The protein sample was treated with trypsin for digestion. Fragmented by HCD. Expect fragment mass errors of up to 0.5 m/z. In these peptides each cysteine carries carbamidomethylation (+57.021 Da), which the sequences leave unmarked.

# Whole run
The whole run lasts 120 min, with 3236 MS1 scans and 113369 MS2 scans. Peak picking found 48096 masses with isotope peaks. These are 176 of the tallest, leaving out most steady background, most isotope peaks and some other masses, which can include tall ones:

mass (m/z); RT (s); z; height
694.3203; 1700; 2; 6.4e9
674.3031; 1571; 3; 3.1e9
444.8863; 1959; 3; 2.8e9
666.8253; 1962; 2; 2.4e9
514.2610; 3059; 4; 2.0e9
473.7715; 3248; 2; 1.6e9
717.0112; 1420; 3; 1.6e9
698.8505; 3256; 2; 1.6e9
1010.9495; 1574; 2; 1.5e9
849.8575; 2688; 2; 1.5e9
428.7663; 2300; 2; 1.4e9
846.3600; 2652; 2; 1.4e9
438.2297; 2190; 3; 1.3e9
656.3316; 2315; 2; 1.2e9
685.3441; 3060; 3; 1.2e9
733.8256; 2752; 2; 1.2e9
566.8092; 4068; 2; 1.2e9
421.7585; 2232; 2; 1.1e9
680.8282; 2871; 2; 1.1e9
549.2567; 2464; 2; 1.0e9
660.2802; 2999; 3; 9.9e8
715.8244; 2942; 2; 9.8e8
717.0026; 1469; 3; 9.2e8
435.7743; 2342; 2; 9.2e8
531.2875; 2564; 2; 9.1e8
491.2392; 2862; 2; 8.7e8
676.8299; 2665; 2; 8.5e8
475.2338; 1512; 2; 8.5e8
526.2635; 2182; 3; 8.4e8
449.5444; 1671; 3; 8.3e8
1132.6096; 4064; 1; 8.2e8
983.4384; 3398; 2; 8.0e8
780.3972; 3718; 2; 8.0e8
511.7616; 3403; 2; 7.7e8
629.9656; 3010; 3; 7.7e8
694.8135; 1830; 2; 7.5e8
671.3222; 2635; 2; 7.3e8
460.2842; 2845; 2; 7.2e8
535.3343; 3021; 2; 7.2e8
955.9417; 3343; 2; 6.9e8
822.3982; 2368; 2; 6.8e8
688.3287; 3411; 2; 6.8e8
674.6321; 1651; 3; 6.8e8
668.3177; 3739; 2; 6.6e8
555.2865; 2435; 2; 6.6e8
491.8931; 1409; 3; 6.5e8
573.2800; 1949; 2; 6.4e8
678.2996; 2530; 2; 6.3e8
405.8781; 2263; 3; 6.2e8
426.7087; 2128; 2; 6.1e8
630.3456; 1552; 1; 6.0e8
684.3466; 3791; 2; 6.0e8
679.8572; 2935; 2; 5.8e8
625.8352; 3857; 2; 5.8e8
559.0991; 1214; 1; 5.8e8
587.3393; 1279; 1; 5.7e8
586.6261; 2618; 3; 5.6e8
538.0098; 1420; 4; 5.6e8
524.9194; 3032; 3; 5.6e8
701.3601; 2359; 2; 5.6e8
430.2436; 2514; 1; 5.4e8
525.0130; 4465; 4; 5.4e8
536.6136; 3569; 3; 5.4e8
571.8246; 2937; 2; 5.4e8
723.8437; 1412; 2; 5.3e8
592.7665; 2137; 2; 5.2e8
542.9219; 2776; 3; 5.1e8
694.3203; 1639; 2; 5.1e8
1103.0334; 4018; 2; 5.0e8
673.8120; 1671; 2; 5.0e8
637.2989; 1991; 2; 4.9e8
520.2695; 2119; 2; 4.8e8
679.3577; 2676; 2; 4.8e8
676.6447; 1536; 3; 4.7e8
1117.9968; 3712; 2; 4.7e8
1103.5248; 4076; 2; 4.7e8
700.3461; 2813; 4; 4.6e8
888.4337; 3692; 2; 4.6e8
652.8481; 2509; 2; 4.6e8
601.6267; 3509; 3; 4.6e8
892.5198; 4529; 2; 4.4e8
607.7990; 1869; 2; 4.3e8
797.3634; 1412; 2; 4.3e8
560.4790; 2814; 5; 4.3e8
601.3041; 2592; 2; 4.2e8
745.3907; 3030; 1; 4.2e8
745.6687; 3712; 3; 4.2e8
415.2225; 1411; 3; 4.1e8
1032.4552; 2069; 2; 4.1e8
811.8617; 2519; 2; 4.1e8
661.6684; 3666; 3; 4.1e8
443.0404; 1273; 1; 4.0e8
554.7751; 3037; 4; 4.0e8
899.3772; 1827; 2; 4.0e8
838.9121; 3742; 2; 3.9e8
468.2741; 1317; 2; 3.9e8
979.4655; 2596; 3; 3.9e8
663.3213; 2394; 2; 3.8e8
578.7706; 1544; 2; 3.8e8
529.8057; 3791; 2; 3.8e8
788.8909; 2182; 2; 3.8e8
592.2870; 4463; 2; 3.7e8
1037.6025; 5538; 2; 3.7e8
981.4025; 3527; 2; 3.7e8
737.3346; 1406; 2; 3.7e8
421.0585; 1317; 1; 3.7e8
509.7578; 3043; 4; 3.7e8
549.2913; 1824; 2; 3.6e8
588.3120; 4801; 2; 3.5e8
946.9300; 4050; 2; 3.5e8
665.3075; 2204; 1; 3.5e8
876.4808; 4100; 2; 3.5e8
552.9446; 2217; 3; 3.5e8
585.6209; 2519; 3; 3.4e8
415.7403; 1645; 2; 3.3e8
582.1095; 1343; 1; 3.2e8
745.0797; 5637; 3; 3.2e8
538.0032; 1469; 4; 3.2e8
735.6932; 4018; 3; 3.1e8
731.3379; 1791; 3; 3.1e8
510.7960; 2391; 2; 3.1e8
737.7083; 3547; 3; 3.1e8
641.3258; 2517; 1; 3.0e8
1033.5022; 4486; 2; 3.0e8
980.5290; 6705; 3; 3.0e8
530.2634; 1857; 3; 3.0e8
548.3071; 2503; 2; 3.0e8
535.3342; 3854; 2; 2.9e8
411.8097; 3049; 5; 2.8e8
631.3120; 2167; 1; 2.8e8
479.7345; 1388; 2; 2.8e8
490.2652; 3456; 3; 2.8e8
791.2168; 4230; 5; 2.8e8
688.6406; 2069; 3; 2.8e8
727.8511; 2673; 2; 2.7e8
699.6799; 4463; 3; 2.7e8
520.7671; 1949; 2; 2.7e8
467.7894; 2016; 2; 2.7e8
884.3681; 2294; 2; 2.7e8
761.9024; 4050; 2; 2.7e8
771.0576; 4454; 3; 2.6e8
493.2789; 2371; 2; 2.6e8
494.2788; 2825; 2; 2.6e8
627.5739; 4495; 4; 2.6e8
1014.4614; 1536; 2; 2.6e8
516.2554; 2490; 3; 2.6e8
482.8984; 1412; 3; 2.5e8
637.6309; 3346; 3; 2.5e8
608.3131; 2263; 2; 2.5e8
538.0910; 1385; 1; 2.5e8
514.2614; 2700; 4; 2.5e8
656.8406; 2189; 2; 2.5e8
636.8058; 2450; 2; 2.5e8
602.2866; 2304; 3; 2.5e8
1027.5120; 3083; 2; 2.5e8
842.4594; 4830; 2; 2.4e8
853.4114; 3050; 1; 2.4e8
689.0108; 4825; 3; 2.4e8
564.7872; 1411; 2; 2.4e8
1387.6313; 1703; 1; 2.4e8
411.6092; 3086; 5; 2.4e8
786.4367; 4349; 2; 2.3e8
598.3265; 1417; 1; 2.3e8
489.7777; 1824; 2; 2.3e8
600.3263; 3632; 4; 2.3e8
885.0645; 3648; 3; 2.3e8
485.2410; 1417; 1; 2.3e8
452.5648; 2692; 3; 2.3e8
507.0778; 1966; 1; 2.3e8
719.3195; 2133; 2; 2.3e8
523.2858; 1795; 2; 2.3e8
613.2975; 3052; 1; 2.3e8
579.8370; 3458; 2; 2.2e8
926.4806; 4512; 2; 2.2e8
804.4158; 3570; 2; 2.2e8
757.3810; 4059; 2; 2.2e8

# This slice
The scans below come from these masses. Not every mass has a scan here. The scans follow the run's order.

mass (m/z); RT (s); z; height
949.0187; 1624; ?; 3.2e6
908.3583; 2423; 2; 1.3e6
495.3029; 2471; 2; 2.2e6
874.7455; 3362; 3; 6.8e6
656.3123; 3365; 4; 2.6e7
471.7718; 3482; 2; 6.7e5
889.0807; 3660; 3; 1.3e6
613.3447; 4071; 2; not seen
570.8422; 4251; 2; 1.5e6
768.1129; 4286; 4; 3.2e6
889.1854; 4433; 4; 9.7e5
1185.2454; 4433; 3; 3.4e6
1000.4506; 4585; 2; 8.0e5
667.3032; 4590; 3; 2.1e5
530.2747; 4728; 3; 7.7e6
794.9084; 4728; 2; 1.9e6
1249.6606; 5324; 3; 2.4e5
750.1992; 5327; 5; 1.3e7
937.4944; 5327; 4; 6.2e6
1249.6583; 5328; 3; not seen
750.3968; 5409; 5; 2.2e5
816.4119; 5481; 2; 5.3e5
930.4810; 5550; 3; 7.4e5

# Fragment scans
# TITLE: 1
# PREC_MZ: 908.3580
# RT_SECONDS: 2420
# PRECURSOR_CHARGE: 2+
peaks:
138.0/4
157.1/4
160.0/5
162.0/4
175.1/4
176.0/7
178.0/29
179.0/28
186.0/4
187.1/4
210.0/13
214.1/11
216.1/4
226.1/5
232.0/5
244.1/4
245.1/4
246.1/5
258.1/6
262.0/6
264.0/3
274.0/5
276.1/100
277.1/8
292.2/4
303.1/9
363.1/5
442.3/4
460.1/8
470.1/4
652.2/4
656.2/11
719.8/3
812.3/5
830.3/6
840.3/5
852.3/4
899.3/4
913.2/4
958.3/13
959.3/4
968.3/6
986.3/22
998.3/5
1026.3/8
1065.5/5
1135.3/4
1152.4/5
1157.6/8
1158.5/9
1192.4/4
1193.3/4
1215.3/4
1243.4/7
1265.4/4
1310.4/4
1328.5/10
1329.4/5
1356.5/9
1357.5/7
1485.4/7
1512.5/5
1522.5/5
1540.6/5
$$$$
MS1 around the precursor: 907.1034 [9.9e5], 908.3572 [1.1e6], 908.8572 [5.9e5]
Top hit: SSGVGECGDHPCLPSPC
ID confidence: almost certain, 99%
Labelled peaks:
mz,ion
157.1,b2-H2O
162.0,y1-NH3
175.1,b2
179.0,y1
214.1,b3-H2O
232.0,b3
258.1,y2-H2O
276.1,y2
303.1,a4
363.1,y3
460.1,y4
830.3,y7
899.3,prec-H2O 2+
958.3,a10
968.3,b10-H2O
986.3,b10
1243.4,b12
1328.5,a13
1356.5,b13
1357.5,b13 M+1
1485.4,y13
1522.5,b15-H2O
1540.6,b15

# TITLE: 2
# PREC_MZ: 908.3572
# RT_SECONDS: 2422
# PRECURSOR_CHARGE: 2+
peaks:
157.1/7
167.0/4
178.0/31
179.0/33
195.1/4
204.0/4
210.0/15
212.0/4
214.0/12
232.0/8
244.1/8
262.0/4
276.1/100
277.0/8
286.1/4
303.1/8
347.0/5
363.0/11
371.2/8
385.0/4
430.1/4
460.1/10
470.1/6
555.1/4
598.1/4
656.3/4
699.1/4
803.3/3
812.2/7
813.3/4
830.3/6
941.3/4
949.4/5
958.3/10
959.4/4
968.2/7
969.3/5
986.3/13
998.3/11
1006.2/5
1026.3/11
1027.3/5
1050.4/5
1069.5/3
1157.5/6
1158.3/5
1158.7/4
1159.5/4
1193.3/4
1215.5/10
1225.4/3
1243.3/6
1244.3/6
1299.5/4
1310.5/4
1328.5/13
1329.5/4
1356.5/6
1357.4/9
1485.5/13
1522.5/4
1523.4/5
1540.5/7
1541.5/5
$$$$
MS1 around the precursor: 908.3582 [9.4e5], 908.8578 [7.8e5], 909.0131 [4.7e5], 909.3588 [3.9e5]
Same precursor as scan 1 and at about the same time. Shared peaks include that scan's b13, b15, y1, y2, y3, y4, y7 and y13.
Top hit: SSGVGECGDHPCLPSPC
ID confidence: almost certain, 99%
Labelled peaks:
mz,ion
157.1,b2-H2O
179.0,y1
204.0,a3
214.0,b3-H2O
232.0,b3
276.1,y2
303.1,a4
363.0,y3
371.2,b5-NH3
460.1,y4
555.1,y5-H2O
830.3,y7
949.4,y8-H2O
958.3,a10
968.2,b10-H2O
986.3,b10
1215.5,a12
1225.4,b12-H2O
1243.3,b12
1299.5,y11
1328.5,a13
1356.5,b13
1485.5,y13
1522.5,b15-H2O
1540.5,b15
1541.5,b15 M+1

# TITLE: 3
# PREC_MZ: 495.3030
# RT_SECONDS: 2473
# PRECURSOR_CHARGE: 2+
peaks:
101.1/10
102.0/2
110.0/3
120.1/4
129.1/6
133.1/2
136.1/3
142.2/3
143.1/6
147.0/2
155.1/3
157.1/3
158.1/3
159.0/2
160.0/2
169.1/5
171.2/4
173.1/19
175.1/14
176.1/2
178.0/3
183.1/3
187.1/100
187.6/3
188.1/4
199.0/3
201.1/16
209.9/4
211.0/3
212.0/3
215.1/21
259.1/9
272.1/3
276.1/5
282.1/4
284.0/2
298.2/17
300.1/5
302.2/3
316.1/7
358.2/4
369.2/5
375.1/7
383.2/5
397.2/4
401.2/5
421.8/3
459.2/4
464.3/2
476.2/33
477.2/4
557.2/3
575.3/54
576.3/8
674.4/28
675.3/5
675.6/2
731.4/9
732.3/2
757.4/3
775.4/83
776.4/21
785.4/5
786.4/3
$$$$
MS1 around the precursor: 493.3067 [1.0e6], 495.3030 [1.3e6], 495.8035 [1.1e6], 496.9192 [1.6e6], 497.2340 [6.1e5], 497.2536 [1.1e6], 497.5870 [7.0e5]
Top hit: TLTVVTVTR
ID confidence: almost certain, 99%
Labelled peaks:
mz,ion
157.1,y1-H2O
158.1,y1-NH3
175.1,y1
187.1,a2
215.1,b2
259.1,y2-NH3
276.1,y2
298.2,b3-H2O
316.1,b3
358.2,y3-NH3
375.1,y3
397.2,b4-H2O
476.2,y4
477.2,y4 M+1
575.3,y5
576.3,y5 M+1
674.4,y6
675.3,y6 M+1
757.4,y7-H2O
775.4,y7
776.4,y7 M+1

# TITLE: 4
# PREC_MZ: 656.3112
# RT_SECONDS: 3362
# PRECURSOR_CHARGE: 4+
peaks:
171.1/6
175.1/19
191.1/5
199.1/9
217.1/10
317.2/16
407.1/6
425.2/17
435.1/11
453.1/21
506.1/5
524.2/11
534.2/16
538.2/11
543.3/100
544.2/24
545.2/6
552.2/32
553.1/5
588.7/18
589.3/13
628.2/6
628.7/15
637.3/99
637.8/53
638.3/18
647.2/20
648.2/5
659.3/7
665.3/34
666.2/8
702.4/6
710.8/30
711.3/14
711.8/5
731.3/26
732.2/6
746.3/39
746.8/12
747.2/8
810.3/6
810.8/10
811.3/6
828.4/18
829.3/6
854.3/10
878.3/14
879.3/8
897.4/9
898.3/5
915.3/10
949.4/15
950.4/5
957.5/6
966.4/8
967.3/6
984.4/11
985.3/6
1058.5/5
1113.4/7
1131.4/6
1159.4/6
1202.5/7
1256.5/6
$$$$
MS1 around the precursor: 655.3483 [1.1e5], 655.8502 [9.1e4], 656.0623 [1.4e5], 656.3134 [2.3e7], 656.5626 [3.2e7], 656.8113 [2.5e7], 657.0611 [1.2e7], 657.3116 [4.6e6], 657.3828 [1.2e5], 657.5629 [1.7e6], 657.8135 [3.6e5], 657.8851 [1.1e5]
Top hit: EDAHVLYSSEAFPTNFRDPEAAR
ID confidence: almost certain, 99%
Labelled peaks:
mz,ion
175.1,y1
217.1,a2
317.2,y3
425.2,y11 3+ or a4
435.1,b4-H2O
453.1,b4
524.2,a5
534.2,b5-H2O
538.2,y9 2+
543.3,y5
544.2,y5 M+1
552.2,b5
553.1,b5 M+1
588.7,y10 2+
637.3,y11 2+
647.2,b6-H2O
648.2,b6-H2O M+1
665.3,b6
710.8,y12 2+
746.3,y13 2+
810.3,b7-H2O
810.8,y14 2+
828.4,b7
829.3,b7 M+1
854.3,y15 2+
897.4,b8-H2O
898.3,b8-H2O M+1
915.3,b8
984.4,b9-H2O
985.3,b9-H2O M+1
1058.5,y9-NH3
1113.4,b10-H2O
1131.4,b10
1202.5,b11

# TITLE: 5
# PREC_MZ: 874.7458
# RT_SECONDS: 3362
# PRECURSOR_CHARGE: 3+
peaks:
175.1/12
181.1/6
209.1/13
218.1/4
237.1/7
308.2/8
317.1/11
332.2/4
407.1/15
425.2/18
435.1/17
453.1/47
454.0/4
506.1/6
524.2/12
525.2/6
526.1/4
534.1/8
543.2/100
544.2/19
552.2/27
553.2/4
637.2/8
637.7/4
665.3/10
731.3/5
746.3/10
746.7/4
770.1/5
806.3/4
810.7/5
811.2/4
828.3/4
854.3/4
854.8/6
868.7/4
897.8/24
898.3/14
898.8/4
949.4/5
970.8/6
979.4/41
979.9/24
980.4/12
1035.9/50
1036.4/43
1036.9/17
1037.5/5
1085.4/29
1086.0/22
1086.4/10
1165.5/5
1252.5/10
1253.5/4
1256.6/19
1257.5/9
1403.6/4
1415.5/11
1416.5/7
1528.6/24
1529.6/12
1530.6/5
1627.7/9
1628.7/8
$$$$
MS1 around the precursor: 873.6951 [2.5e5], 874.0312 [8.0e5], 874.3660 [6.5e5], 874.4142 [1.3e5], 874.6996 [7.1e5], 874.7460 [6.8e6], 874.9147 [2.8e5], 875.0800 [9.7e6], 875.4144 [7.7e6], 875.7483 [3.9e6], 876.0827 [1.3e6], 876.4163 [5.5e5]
The same neutral mass as scan 4, at another charge and at about the same time. The peaks in common include scan 4's b5, b6, b7, y1, y3, y5, y13 2+ and y15 2+.
Top hit: EDAHVLYSSEAFPTNFRDPEAAR
ID confidence: almost certain, 99%
Labelled peaks:
mz,ion
175.1,y1
317.1,y3
425.2,a4 or y11 3+
435.1,b4-H2O
453.1,b4
454.0,b4 M+1
524.2,a5
534.1,b5-H2O
543.2,y5
544.2,y5 M+1
552.2,b5
553.2,b5 M+1
665.3,b6
746.3,y13 2+
828.3,b7
854.3,y15 2+
868.7,prec-H2O 3+
897.8,y16 2+
979.4,y17 2+
1035.9,y18 2+
1085.4,y19 2+
1256.6,y11-NH3
1257.5,y11-NH3 M+1
1403.6,y12-NH3

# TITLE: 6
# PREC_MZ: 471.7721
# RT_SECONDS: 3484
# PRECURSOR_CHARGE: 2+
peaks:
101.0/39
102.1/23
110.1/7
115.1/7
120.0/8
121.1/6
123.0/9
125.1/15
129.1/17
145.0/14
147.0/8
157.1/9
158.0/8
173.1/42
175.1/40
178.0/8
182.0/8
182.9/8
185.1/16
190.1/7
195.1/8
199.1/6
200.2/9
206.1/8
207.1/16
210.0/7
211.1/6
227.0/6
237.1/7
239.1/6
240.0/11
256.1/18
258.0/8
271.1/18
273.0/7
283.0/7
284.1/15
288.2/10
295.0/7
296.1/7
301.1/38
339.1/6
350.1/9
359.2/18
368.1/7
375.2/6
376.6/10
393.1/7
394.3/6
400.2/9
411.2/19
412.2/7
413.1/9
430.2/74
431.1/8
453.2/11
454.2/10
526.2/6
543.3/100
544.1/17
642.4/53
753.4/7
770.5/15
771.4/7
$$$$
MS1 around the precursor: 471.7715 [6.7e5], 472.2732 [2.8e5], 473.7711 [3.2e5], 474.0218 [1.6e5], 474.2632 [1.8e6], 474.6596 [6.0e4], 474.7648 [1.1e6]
Top hit: KAEAAPSIR
ID confidence: highly likely, 90%
Labelled peaks:
mz,ion
101.0,a1
157.1,y1-H2O
175.1,y1
182.0,b2-H2O
200.2,b2
271.1,y2-NH3
288.2,y2
301.1,a3
375.2,y3
400.2,b4
453.2,b5-H2O
526.2,y5-NH3
543.3,y5
544.1,y5 M+1

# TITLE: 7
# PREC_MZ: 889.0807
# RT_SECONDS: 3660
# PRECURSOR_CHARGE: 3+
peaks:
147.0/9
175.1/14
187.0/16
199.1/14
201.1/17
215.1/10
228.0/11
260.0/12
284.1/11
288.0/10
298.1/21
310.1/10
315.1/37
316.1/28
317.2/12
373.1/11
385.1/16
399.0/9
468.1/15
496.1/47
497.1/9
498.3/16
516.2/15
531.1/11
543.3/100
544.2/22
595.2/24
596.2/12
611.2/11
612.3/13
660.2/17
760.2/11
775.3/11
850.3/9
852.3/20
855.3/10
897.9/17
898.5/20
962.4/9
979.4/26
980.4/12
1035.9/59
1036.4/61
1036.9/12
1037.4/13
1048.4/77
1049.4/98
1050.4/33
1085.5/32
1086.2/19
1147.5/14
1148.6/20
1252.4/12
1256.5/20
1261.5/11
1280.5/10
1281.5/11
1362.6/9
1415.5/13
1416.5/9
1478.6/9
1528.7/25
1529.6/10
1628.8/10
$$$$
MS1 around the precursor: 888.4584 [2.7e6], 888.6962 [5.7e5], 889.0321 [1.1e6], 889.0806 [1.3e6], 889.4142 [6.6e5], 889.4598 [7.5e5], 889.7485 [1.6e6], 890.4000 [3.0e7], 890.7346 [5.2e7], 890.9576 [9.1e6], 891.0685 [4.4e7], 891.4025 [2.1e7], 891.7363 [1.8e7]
Top hit: none found

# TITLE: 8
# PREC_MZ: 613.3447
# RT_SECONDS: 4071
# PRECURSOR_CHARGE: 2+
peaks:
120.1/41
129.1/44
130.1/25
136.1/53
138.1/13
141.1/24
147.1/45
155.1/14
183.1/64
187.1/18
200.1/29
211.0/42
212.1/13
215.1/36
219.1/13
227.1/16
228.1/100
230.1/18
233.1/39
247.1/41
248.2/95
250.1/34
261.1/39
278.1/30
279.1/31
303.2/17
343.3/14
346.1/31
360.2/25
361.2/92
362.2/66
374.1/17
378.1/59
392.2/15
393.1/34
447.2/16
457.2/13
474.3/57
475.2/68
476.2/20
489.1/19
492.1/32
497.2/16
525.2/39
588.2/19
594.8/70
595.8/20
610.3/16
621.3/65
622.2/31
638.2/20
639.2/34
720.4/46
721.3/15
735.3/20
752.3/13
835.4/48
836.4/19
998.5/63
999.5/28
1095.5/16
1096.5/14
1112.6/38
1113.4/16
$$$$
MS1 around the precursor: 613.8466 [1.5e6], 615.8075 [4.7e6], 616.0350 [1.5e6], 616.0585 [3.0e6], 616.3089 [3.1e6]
Top hit: INYDVFILTK
ID confidence: almost certain, 99%
Labelled peaks:
mz,ion
120.1,Imm-F
129.1,y1-H2O
136.1,Imm-Y
147.1,y1
200.1,a2
211.0,b2-NH3
228.1,b2
230.1,y2-H2O
248.2,y2
343.3,y3-H2O
361.2,y3
374.1,b3-NH3
457.2,y4-NH3
474.3,y4
489.1,b4-NH3
588.2,b5-NH3
621.3,y5
622.2,y5 M+1
720.4,y6
721.3,y6 M+1
735.3,b6-NH3
752.3,b6
835.4,y7
836.4,y7 M+1
998.5,y8
999.5,y8 M+1
1095.5,y9-NH3
1096.5,y9-NH3 M+1
1112.6,y9
1113.4,y9 M+1

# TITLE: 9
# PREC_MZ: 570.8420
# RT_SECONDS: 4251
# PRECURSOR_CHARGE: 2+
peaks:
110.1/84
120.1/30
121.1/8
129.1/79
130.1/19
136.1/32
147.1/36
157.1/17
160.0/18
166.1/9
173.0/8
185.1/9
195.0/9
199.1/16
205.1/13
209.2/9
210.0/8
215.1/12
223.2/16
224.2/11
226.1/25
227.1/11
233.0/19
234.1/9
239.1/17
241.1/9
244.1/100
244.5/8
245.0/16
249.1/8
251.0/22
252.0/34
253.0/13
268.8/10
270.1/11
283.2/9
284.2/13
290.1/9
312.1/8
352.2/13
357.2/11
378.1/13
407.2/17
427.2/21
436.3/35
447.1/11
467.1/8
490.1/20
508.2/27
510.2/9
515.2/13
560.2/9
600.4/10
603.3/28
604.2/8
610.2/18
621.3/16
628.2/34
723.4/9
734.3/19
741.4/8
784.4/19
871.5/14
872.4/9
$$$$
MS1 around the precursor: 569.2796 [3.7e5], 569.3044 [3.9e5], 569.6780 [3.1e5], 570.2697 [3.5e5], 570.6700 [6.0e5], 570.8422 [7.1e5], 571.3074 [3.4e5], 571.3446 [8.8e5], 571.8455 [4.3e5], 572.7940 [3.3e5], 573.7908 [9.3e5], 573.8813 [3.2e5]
Top hit: [Carbamyl]-LIHTLYLPK
ID confidence: highly likely, 90%
Labelled peaks:
mz,ion
110.1,Imm-H
129.1,a1
136.1,Imm-Y
147.1,y1
157.1,b1
226.1,y2-H2O
244.1,y2
270.1,b2
357.2,y3
407.2,b3
436.3,y7 2+
508.2,b4
603.3,b5-H2O
604.2,b5-H2O M+1
621.3,b5
734.3,y6
784.4,b6
871.5,y7
872.4,y7 M+1

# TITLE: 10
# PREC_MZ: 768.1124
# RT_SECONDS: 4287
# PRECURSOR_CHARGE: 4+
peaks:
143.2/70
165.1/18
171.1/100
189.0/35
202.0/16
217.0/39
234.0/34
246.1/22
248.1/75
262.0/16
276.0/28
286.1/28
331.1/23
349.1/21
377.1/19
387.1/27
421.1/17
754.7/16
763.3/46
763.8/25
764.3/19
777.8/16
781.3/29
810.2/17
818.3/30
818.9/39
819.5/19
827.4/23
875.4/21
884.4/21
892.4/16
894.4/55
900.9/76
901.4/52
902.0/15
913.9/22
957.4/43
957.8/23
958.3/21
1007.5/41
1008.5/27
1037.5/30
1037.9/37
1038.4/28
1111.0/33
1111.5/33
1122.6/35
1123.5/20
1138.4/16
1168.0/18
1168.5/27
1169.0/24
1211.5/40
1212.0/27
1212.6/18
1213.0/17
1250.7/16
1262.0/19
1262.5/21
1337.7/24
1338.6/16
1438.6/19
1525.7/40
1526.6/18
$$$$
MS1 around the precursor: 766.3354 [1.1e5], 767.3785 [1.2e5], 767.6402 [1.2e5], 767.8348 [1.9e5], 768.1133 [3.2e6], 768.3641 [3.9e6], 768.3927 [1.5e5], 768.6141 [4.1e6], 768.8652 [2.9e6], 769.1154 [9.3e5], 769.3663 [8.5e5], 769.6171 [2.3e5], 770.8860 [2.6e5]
Top hit: AVTDCTSNFCLFQSTSKDLLFRDDTK
ID confidence: almost certain, 99%
Labelled peaks:
mz,ion
143.2,a2
171.1,b2
248.1,y2
387.1,b4
763.3,y13 2+
781.3,y6
827.4,y14 2+
892.4,y15-NH3 2+ or y15-H2O 2+
894.4,y7
900.9,y15 2+
957.4,y16 2+
1007.5,y8
1008.5,y8 M+1
1037.9,y17 2+
1111.5,y18 2+
1122.6,y9
1123.5,y9 M+1
1138.4,b10-H2O
1168.5,y19 2+
1211.5,y20 2+
1250.7,y10
1262.5,y21 2+
1337.7,y11
1338.6,y11 M+1
1438.6,y12
1525.7,y13
1526.6,y13 M+1

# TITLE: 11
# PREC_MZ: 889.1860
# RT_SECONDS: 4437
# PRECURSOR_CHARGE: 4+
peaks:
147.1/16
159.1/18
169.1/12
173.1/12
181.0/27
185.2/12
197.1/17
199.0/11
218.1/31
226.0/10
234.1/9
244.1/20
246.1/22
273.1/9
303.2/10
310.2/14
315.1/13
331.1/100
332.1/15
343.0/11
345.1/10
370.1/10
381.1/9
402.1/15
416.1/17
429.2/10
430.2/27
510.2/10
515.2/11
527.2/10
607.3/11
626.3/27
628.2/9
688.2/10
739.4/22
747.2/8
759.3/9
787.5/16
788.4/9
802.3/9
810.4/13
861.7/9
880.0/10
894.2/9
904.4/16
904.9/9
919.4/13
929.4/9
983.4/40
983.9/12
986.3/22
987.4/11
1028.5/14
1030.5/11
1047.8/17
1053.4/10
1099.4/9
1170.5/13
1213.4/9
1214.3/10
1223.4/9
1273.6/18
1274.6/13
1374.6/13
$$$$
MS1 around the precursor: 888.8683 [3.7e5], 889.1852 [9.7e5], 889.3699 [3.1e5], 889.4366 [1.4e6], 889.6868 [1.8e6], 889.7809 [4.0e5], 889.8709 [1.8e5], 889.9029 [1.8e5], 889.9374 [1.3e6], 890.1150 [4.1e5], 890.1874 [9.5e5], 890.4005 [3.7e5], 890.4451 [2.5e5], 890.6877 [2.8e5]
Top hit: CGLVPVLAENYENEGTGCTDTPEKGYLAVAVVK
ID confidence: almost certain, 99%
Labelled peaks:
mz,ion
147.1,y1
173.1,y3 2+
218.1,b2
246.1,y2
303.2,a3
331.1,b3
345.1,y3
416.1,y4
430.2,b4
515.2,y5
527.2,b5
626.3,b6
739.4,b7
810.4,b8
904.4,y17 2+
919.4,y9
983.4,y19 2+
1053.4,b10
1273.6,y12
1274.6,y12 M+1
1374.6,y13

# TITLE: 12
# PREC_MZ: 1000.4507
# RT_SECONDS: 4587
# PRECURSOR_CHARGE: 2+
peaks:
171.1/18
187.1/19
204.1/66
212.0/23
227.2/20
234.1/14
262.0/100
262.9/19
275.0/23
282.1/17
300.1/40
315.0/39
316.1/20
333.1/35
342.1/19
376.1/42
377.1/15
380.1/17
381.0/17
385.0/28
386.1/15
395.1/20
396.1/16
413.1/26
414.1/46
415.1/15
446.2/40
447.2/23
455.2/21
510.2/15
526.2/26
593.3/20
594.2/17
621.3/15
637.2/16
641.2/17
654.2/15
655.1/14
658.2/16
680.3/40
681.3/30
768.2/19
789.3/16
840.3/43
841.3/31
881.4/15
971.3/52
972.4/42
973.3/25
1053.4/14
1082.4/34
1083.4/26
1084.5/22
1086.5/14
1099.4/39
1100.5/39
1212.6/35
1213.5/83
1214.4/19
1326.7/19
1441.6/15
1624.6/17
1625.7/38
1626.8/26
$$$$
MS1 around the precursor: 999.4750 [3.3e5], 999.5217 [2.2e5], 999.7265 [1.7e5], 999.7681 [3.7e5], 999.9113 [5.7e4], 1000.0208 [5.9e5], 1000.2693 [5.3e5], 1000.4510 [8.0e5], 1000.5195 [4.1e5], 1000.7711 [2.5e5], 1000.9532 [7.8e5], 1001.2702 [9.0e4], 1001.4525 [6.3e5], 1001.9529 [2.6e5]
Top hit: TCNPSDILQMCSFLEGK
ID confidence: almost certain, 99%
Labelled peaks:
mz,ion
187.1,y2-NH3
204.1,y2
234.1,a2
262.0,b2
333.1,y3
376.1,b3
377.1,b3 M+1
446.2,y4
455.2,b4-H2O
593.3,y5
658.2,b6-NH3
680.3,y6
840.3,y7
971.3,y8
1082.4,y9-NH3
1083.4,y9-NH3 M+1
1099.4,y9
1212.6,y10
1624.6,y14

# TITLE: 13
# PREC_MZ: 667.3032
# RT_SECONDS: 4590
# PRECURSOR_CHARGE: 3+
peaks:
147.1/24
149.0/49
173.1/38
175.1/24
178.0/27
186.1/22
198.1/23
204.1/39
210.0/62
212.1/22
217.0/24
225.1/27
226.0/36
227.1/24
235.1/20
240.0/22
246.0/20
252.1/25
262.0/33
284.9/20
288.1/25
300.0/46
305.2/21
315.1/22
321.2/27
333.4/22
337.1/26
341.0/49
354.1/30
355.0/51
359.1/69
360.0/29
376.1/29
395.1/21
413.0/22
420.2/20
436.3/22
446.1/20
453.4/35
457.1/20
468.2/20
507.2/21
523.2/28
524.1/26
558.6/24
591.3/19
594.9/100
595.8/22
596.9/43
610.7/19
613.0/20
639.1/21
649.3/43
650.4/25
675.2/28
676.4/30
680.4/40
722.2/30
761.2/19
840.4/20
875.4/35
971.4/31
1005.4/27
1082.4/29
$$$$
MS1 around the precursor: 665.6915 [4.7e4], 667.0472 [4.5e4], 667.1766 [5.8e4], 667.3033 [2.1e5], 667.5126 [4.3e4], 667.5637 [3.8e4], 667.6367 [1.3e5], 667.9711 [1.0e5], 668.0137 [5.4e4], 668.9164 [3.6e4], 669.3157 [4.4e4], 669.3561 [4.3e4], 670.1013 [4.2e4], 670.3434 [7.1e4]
The same neutral mass as scan 12, in a different charge state and at about the same time. The peaks in common include scan 12's b2, b3, y2, y4, y6, y7 and y8.
Top hit: TCNPSDILQMCSFLEGK
ID confidence: almost certain, 99%
Labelled peaks:
mz,ion
147.1,y1
186.1,y2-H2O
204.1,y2
262.0,b2
315.1,y3-H2O
359.1,b3-NH3
376.1,b3
446.1,y4
675.2,b6
680.4,y6
840.4,y7
971.4,y8

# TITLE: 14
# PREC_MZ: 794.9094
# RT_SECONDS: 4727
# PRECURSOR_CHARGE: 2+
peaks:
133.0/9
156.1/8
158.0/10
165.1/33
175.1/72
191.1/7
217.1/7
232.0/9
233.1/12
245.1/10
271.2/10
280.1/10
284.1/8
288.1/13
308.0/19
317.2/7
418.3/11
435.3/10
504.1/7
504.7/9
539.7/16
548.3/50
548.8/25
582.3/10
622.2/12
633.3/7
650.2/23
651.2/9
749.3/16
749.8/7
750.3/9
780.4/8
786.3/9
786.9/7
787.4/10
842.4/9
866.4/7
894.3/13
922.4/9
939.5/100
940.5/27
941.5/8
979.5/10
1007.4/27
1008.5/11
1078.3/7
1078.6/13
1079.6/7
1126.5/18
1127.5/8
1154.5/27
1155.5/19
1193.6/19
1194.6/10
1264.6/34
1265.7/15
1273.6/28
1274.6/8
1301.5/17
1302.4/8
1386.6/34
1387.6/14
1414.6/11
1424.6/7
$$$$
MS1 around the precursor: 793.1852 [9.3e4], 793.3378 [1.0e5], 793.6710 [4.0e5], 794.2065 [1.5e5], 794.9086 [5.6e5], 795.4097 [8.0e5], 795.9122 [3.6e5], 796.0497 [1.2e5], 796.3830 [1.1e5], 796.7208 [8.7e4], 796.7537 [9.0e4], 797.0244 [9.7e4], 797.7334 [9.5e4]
Top hit: FCADRPFLFFIR
ID confidence: almost certain, 99%
Labelled peaks:
mz,ion
158.0,y1-NH3
175.1,y1
271.2,y2-NH3
280.1,a2
288.1,y2
308.0,b2
418.3,y3-NH3
435.3,y3
504.1,b8 2+
548.3,y8 2+
582.3,y4
622.2,a5
633.3,b5-NH3
650.2,b5
651.2,b5 M+1
786.9,prec-NH3 2+
842.4,y6
866.4,a7
894.3,b7
922.4,y7-NH3
939.5,y7
940.5,y7 M+1
979.5,a8
1007.4,b8
1008.5,b8 M+1
1078.6,y8-NH3
1079.6,y8-NH3 M+1
1126.5,a9
1154.5,b9
1155.5,b9 M+1
1193.6,y9-NH3
1194.6,y9-NH3 M+1
1264.6,y10-NH3
1265.7,y10-NH3 M+1
1273.6,a10
1301.5,b10
1302.4,b10 M+1
1386.6,a11
1414.6,b11
1424.6,y11-NH3

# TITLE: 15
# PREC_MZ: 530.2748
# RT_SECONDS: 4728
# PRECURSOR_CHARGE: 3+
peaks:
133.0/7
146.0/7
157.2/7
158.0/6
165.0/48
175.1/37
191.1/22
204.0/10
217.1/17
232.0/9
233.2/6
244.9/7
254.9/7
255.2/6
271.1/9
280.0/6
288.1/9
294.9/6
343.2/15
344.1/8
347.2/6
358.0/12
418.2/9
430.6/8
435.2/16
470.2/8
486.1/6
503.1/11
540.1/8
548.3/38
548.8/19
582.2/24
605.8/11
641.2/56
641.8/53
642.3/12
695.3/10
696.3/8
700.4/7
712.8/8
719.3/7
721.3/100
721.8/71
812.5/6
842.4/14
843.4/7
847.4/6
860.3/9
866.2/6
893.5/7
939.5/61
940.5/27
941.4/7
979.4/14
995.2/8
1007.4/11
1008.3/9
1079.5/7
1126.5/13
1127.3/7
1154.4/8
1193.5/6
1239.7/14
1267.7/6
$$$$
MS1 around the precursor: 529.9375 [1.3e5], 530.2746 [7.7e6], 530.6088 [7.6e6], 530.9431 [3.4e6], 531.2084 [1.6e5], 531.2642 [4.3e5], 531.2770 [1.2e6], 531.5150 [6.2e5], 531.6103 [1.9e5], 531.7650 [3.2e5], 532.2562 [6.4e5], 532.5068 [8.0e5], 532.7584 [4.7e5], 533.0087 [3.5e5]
Same neutral mass as scan 14, in a different charge state and at about the same time. The peaks in common include scan 14's b9, y1, y2, y3, y4, y6, y7 and y8 2+.
Top hit: FCADRPFLFFIR
ID confidence: almost certain, 99%
Labelled peaks:
mz,ion
175.1,y1
271.1,y2-NH3
280.0,a2
288.1,y2
418.2,y3-NH3
435.2,y3
470.2,y7 2+
548.3,y8 2+
582.2,y4
605.8,y9 2+
641.2,y10 2+
695.3,y5
712.8,y11-NH3 2+ or y11-H2O 2+
721.3,y11 2+
842.4,y6
843.4,y6 M+1
939.5,y7
940.5,y7 M+1
1007.4,b8
1008.3,b8 M+1
1154.4,b9
1193.5,y9-NH3

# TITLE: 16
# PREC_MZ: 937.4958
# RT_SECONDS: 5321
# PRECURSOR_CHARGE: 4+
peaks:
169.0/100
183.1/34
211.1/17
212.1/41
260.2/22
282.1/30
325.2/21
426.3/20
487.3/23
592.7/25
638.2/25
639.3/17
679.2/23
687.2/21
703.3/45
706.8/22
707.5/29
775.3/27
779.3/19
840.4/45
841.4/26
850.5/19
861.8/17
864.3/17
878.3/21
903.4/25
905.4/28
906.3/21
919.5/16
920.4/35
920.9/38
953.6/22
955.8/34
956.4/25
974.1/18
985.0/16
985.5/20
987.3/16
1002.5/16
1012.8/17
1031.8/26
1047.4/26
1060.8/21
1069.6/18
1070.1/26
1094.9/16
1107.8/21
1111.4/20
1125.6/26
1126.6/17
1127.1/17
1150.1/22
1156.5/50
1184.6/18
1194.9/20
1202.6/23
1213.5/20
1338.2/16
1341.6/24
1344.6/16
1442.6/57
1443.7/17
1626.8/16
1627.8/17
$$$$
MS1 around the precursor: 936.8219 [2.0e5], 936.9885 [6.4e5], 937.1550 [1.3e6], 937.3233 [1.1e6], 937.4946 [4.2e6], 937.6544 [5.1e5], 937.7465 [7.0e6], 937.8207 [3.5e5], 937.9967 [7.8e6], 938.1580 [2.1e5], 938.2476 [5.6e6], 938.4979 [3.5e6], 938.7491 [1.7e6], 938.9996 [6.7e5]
Top hit: APLPNLEALHQVEIELSEHALTTDTAIHTDNLLK
ID confidence: almost certain, 99%
Labelled peaks:
mz,ion
169.0,b2
260.2,y2
282.1,b3
487.3,y4
703.3,y6
706.8,b13 2+
779.3,y21 3+
840.4,y7
841.4,y7 M+1
919.5,b9
953.6,y8
1047.4,y19 2+
1111.4,y20 2+
1125.6,y10
1126.6,y10 M+1
1184.6,b11
1341.6,y12
1442.6,y13
1443.7,y13 M+1
1626.8,y15

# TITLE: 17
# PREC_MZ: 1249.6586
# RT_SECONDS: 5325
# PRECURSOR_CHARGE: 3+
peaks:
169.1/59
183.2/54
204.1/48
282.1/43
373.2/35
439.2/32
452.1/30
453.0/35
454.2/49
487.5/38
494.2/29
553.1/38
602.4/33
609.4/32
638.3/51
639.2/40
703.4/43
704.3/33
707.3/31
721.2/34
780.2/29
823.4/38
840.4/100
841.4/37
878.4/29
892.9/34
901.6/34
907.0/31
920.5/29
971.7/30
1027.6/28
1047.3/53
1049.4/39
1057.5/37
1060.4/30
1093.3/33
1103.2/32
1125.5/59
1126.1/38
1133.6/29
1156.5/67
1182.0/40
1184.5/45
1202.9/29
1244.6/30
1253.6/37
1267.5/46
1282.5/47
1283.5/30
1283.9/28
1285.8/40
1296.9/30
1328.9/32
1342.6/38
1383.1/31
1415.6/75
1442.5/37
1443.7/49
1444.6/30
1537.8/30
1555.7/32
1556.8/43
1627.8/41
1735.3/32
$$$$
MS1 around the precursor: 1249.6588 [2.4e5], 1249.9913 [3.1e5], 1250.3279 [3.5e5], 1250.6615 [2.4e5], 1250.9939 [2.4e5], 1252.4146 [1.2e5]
The same neutral mass as scan 16, in a different charge state and at about the same time. The peaks in common include that scan's b2, b3, b11, y6, y7 and y19 2+.
Top hit: APLPNLEALHQVEIELSEHALTTDTAIHTDNLLK
ID confidence: highly likely, 90%
Labelled peaks:
mz,ion
169.1,b2
282.1,b3
373.2,y3
602.4,y5
703.4,y6
840.4,y7
841.4,y7 M+1
1047.3,y19 2+
1049.4,b29 3+
1125.5,y10 or b31 3+
1184.5,b11
1282.5,y23 2+
1283.9,b12
1555.7,y14
1627.8,y29 2+

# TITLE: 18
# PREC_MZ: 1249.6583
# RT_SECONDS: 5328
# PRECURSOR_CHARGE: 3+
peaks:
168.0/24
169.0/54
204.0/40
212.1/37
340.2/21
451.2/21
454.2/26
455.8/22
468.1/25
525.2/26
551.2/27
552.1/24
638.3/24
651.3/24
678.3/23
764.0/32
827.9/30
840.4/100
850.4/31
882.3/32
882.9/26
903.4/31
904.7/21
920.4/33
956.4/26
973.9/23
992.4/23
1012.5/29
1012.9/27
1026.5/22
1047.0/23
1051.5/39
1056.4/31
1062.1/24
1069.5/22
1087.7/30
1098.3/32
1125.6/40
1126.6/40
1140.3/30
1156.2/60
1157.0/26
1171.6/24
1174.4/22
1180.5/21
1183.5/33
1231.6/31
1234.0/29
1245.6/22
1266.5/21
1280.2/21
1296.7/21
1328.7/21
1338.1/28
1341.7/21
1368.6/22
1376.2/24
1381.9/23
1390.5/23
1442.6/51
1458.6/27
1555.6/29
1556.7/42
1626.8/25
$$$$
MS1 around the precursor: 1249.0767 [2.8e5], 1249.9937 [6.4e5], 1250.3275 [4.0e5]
The same precursor as scan 17 and at about the same time. Recurring here: scan 17's b2, y7, y14 and y19 2+.
Top hit: APLPNLEALHQVEIELSEHALTTDTAIHTDNLLK
ID confidence: highly likely, 90%
Labelled peaks:
mz,ion
169.0,b2
827.9,b15 2+
840.4,y7
882.3,y16 2+
992.4,b18 2+
1047.0,y19 2+
1056.4,b10
1087.7,b30 3+ or b20-H2O 2+
1125.6,y10
1156.2,y31 3+
1245.6,b23-NH3 2+ or b23-H2O 2+
1341.7,y12
1442.6,y13
1555.6,y14
1626.8,y15

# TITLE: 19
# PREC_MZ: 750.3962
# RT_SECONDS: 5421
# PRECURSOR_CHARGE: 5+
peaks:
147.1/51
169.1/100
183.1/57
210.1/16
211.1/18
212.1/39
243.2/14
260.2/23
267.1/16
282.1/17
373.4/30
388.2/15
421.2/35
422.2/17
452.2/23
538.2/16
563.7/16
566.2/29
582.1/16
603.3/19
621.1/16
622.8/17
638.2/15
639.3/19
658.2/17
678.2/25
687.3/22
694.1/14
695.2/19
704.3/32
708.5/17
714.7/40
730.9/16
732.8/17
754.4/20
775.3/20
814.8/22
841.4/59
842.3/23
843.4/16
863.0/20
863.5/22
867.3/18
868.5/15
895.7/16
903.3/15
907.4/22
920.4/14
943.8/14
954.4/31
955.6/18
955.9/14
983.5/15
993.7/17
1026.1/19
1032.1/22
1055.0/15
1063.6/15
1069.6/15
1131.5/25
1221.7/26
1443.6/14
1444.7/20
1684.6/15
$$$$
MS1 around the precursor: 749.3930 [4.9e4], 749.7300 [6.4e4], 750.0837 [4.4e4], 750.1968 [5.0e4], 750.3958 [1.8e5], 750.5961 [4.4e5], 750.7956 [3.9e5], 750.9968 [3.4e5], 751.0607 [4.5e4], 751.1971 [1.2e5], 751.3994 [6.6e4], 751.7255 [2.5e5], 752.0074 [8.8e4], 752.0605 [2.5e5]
Compared with scan 16, this peptide measures about 0.99 Da heavier. The peaks in common include that scan's b2, b3 and y2.
Top hit: APLPNLEALHQVEIELSEHALTTDTAIHTDN[Deamidated]LLK
ID confidence: highly likely, 85%
Labelled peaks:
mz,ion
147.1,y1
169.1,b2
243.2,y2-NH3
260.2,y2
282.1,b3
373.4,y3
421.2,y7 2+
603.3,y5
687.3,y6-NH3
704.3,y6
841.4,y7
842.3,y7 M+1
954.4,y8
955.6,y8 M+1
983.5,b18-H2O 2+
1443.6,y13

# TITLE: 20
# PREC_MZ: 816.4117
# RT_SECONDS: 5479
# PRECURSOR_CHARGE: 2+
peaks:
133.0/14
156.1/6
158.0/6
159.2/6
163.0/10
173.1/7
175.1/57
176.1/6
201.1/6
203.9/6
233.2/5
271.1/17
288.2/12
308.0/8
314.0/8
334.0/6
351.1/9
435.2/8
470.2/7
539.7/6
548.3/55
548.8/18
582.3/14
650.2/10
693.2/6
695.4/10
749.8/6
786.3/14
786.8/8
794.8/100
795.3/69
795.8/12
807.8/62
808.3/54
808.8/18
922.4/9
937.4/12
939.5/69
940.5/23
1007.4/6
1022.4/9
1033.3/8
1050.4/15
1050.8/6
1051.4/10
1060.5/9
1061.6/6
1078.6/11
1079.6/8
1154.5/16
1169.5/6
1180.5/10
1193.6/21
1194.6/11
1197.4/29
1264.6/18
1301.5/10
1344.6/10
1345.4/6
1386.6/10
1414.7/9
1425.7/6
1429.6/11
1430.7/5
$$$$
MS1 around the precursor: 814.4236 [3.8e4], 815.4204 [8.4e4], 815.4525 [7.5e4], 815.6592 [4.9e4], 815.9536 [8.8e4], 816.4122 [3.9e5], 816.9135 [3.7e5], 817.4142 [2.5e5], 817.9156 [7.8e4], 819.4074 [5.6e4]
Against scan 14, this peptide measures about 43.00 Da heavier. Recurring here: that scan's y1, y2, y3, y4, y7 and y8 2+. Shifted by that mass: that scan's b2 to 351.1, b5 to 693.2, b7 to 937.4, b8 to 1050.4, b9 to 1197.4.
Top hit: [Carbamyl]-FCADRPFLFFIR
ID confidence: more likely than not, 70%
Labelled peaks:
mz,ion
158.0,y1-NH3
163.0,a1
175.1,y1
271.1,y2-NH3
288.2,y2
351.1,b2
435.2,y3
470.2,y7 2+
548.3,y8 2+
582.3,y4
693.2,b5
695.4,y5
808.3,prec-NH3 2+
922.4,y7-NH3
937.4,b7
939.5,y7
940.5,y7 M+1
1033.3,b8-NH3
1050.4,b8
1078.6,y8-NH3
1079.6,y8-NH3 M+1
1169.5,a9
1180.5,b9-NH3
1193.6,y9-NH3
1194.6,y9-NH3 M+1
1197.4,b9
1264.6,y10-NH3
1344.6,b10
1345.4,b10 M+1

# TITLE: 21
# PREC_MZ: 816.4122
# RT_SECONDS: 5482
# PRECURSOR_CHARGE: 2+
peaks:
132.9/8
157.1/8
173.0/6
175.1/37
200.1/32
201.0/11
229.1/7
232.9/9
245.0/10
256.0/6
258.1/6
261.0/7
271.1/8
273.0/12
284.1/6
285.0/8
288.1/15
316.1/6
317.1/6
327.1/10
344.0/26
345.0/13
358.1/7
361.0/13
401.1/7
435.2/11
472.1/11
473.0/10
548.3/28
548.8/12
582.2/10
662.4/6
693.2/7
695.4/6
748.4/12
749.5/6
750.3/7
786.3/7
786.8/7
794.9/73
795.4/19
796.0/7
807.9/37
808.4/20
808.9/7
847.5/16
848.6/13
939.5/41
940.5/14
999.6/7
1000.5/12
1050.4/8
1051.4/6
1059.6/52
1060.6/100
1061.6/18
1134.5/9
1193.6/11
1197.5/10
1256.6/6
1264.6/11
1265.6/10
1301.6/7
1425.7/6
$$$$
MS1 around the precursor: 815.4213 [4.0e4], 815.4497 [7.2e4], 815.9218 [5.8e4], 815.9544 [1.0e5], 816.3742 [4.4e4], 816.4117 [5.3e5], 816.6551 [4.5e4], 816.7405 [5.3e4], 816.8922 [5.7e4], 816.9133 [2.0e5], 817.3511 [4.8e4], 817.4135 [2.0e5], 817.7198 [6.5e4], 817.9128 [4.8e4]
Compared with scan 14, this peptide measures about 43.01 Da heavier. The peaks in common include that scan's y1, y2, y3, y4, y7 and y8 2+. Shifted by that mass: scan 14's b5 to 693.2, b8 to 1050.4, b9 to 1197.5.
Top hit: [Carbamyl]-FCADRPFLFFIR
ID confidence: highly likely, 85%
Labelled peaks:
mz,ion
157.1,y1-H2O
175.1,y1
271.1,y2-NH3
288.1,y2
435.2,y3
548.3,y8 2+
582.2,y4
693.2,b5
695.4,y5
807.9,prec-H2O 2+
808.4,prec-NH3 2+
939.5,y7
940.5,y7 M+1
1050.4,b8
1051.4,b8 M+1
1193.6,y9-NH3
1197.5,b9
1264.6,y10-NH3
1265.6,y10-NH3 M+1

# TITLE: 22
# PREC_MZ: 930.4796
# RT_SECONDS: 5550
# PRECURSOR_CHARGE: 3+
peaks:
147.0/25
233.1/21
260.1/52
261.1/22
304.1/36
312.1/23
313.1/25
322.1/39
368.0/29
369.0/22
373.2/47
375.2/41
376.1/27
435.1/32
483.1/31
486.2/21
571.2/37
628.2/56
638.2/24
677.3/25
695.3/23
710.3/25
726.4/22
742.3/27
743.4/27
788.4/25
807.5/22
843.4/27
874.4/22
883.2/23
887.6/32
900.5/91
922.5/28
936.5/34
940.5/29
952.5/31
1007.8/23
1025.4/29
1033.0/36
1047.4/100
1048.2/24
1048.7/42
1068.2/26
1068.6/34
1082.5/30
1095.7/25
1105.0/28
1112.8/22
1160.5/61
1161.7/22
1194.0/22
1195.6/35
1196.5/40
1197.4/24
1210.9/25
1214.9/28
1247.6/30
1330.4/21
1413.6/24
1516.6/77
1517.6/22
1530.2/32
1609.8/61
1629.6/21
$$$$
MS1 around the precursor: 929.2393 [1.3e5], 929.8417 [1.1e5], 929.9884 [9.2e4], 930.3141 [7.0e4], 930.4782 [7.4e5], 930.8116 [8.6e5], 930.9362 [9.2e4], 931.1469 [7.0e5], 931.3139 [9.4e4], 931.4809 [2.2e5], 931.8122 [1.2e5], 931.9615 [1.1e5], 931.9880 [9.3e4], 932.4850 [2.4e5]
Top hit: SSFICVLLSHGEEGIIFGTNGPVDLK
ID confidence: almost certain, 99%
Labelled peaks:
mz,ion
147.0,y1
260.1,y2
304.1,b3-H2O
322.1,b3
375.2,y3
435.1,b4
571.2,y5
628.2,y6
742.3,y7
843.4,y8
900.5,y9
936.5,b17-H2O 2+
1047.4,y10
1048.2,y10 M+1
1048.7,y20 2+
1160.5,y11
1161.7,y11 M+1
1330.4,b12
1516.6,b14
1517.6,b14 M+1
1629.6,b15

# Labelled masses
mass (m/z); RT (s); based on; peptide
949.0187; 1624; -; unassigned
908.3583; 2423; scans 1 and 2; SSGVGECGDHPCLPSPC
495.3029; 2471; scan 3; TLTVVTVTR
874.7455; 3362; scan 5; EDAHVLYSSEAFPTNFRDPEAAR
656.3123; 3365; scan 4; EDAHVLYSSEAFPTNFRDPEAAR
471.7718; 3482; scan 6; KAEAAPSIR
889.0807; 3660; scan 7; unassigned
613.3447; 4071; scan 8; INYDVFILTK
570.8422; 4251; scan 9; [Carbamyl]-LIHTLYLPK
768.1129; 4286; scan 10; AVTDCTSNFCLFQSTSKDLLFRDDTK
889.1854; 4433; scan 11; CGLVPVLAENYENEGTGCTDTPEKGYLAVAVVK
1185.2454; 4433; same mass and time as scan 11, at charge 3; CGLVPVLAENYENEGTGCTDTPEKGYLAVAVVK
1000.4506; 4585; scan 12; TCNPSDILQMCSFLEGK
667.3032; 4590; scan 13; TCNPSDILQMCSFLEGK
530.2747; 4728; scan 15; FCADRPFLFFIR
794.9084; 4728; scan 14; FCADRPFLFFIR
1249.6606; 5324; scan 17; APLPNLEALHQVEIELSEHALTTDTAIHTDNLLK
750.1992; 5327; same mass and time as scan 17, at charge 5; APLPNLEALHQVEIELSEHALTTDTAIHTDNLLK
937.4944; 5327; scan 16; APLPNLEALHQVEIELSEHALTTDTAIHTDNLLK
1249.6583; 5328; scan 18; APLPNLEALHQVEIELSEHALTTDTAIHTDNLLK
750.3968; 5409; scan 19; APLPNLEALHQVEIELSEHALTTDTAIHTDN[Deamidated]LLK
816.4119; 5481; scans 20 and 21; [Carbamyl]-FCADRPFLFFIR
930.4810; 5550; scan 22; SSFICVLLSHGEEGIIFGTNGPVDLK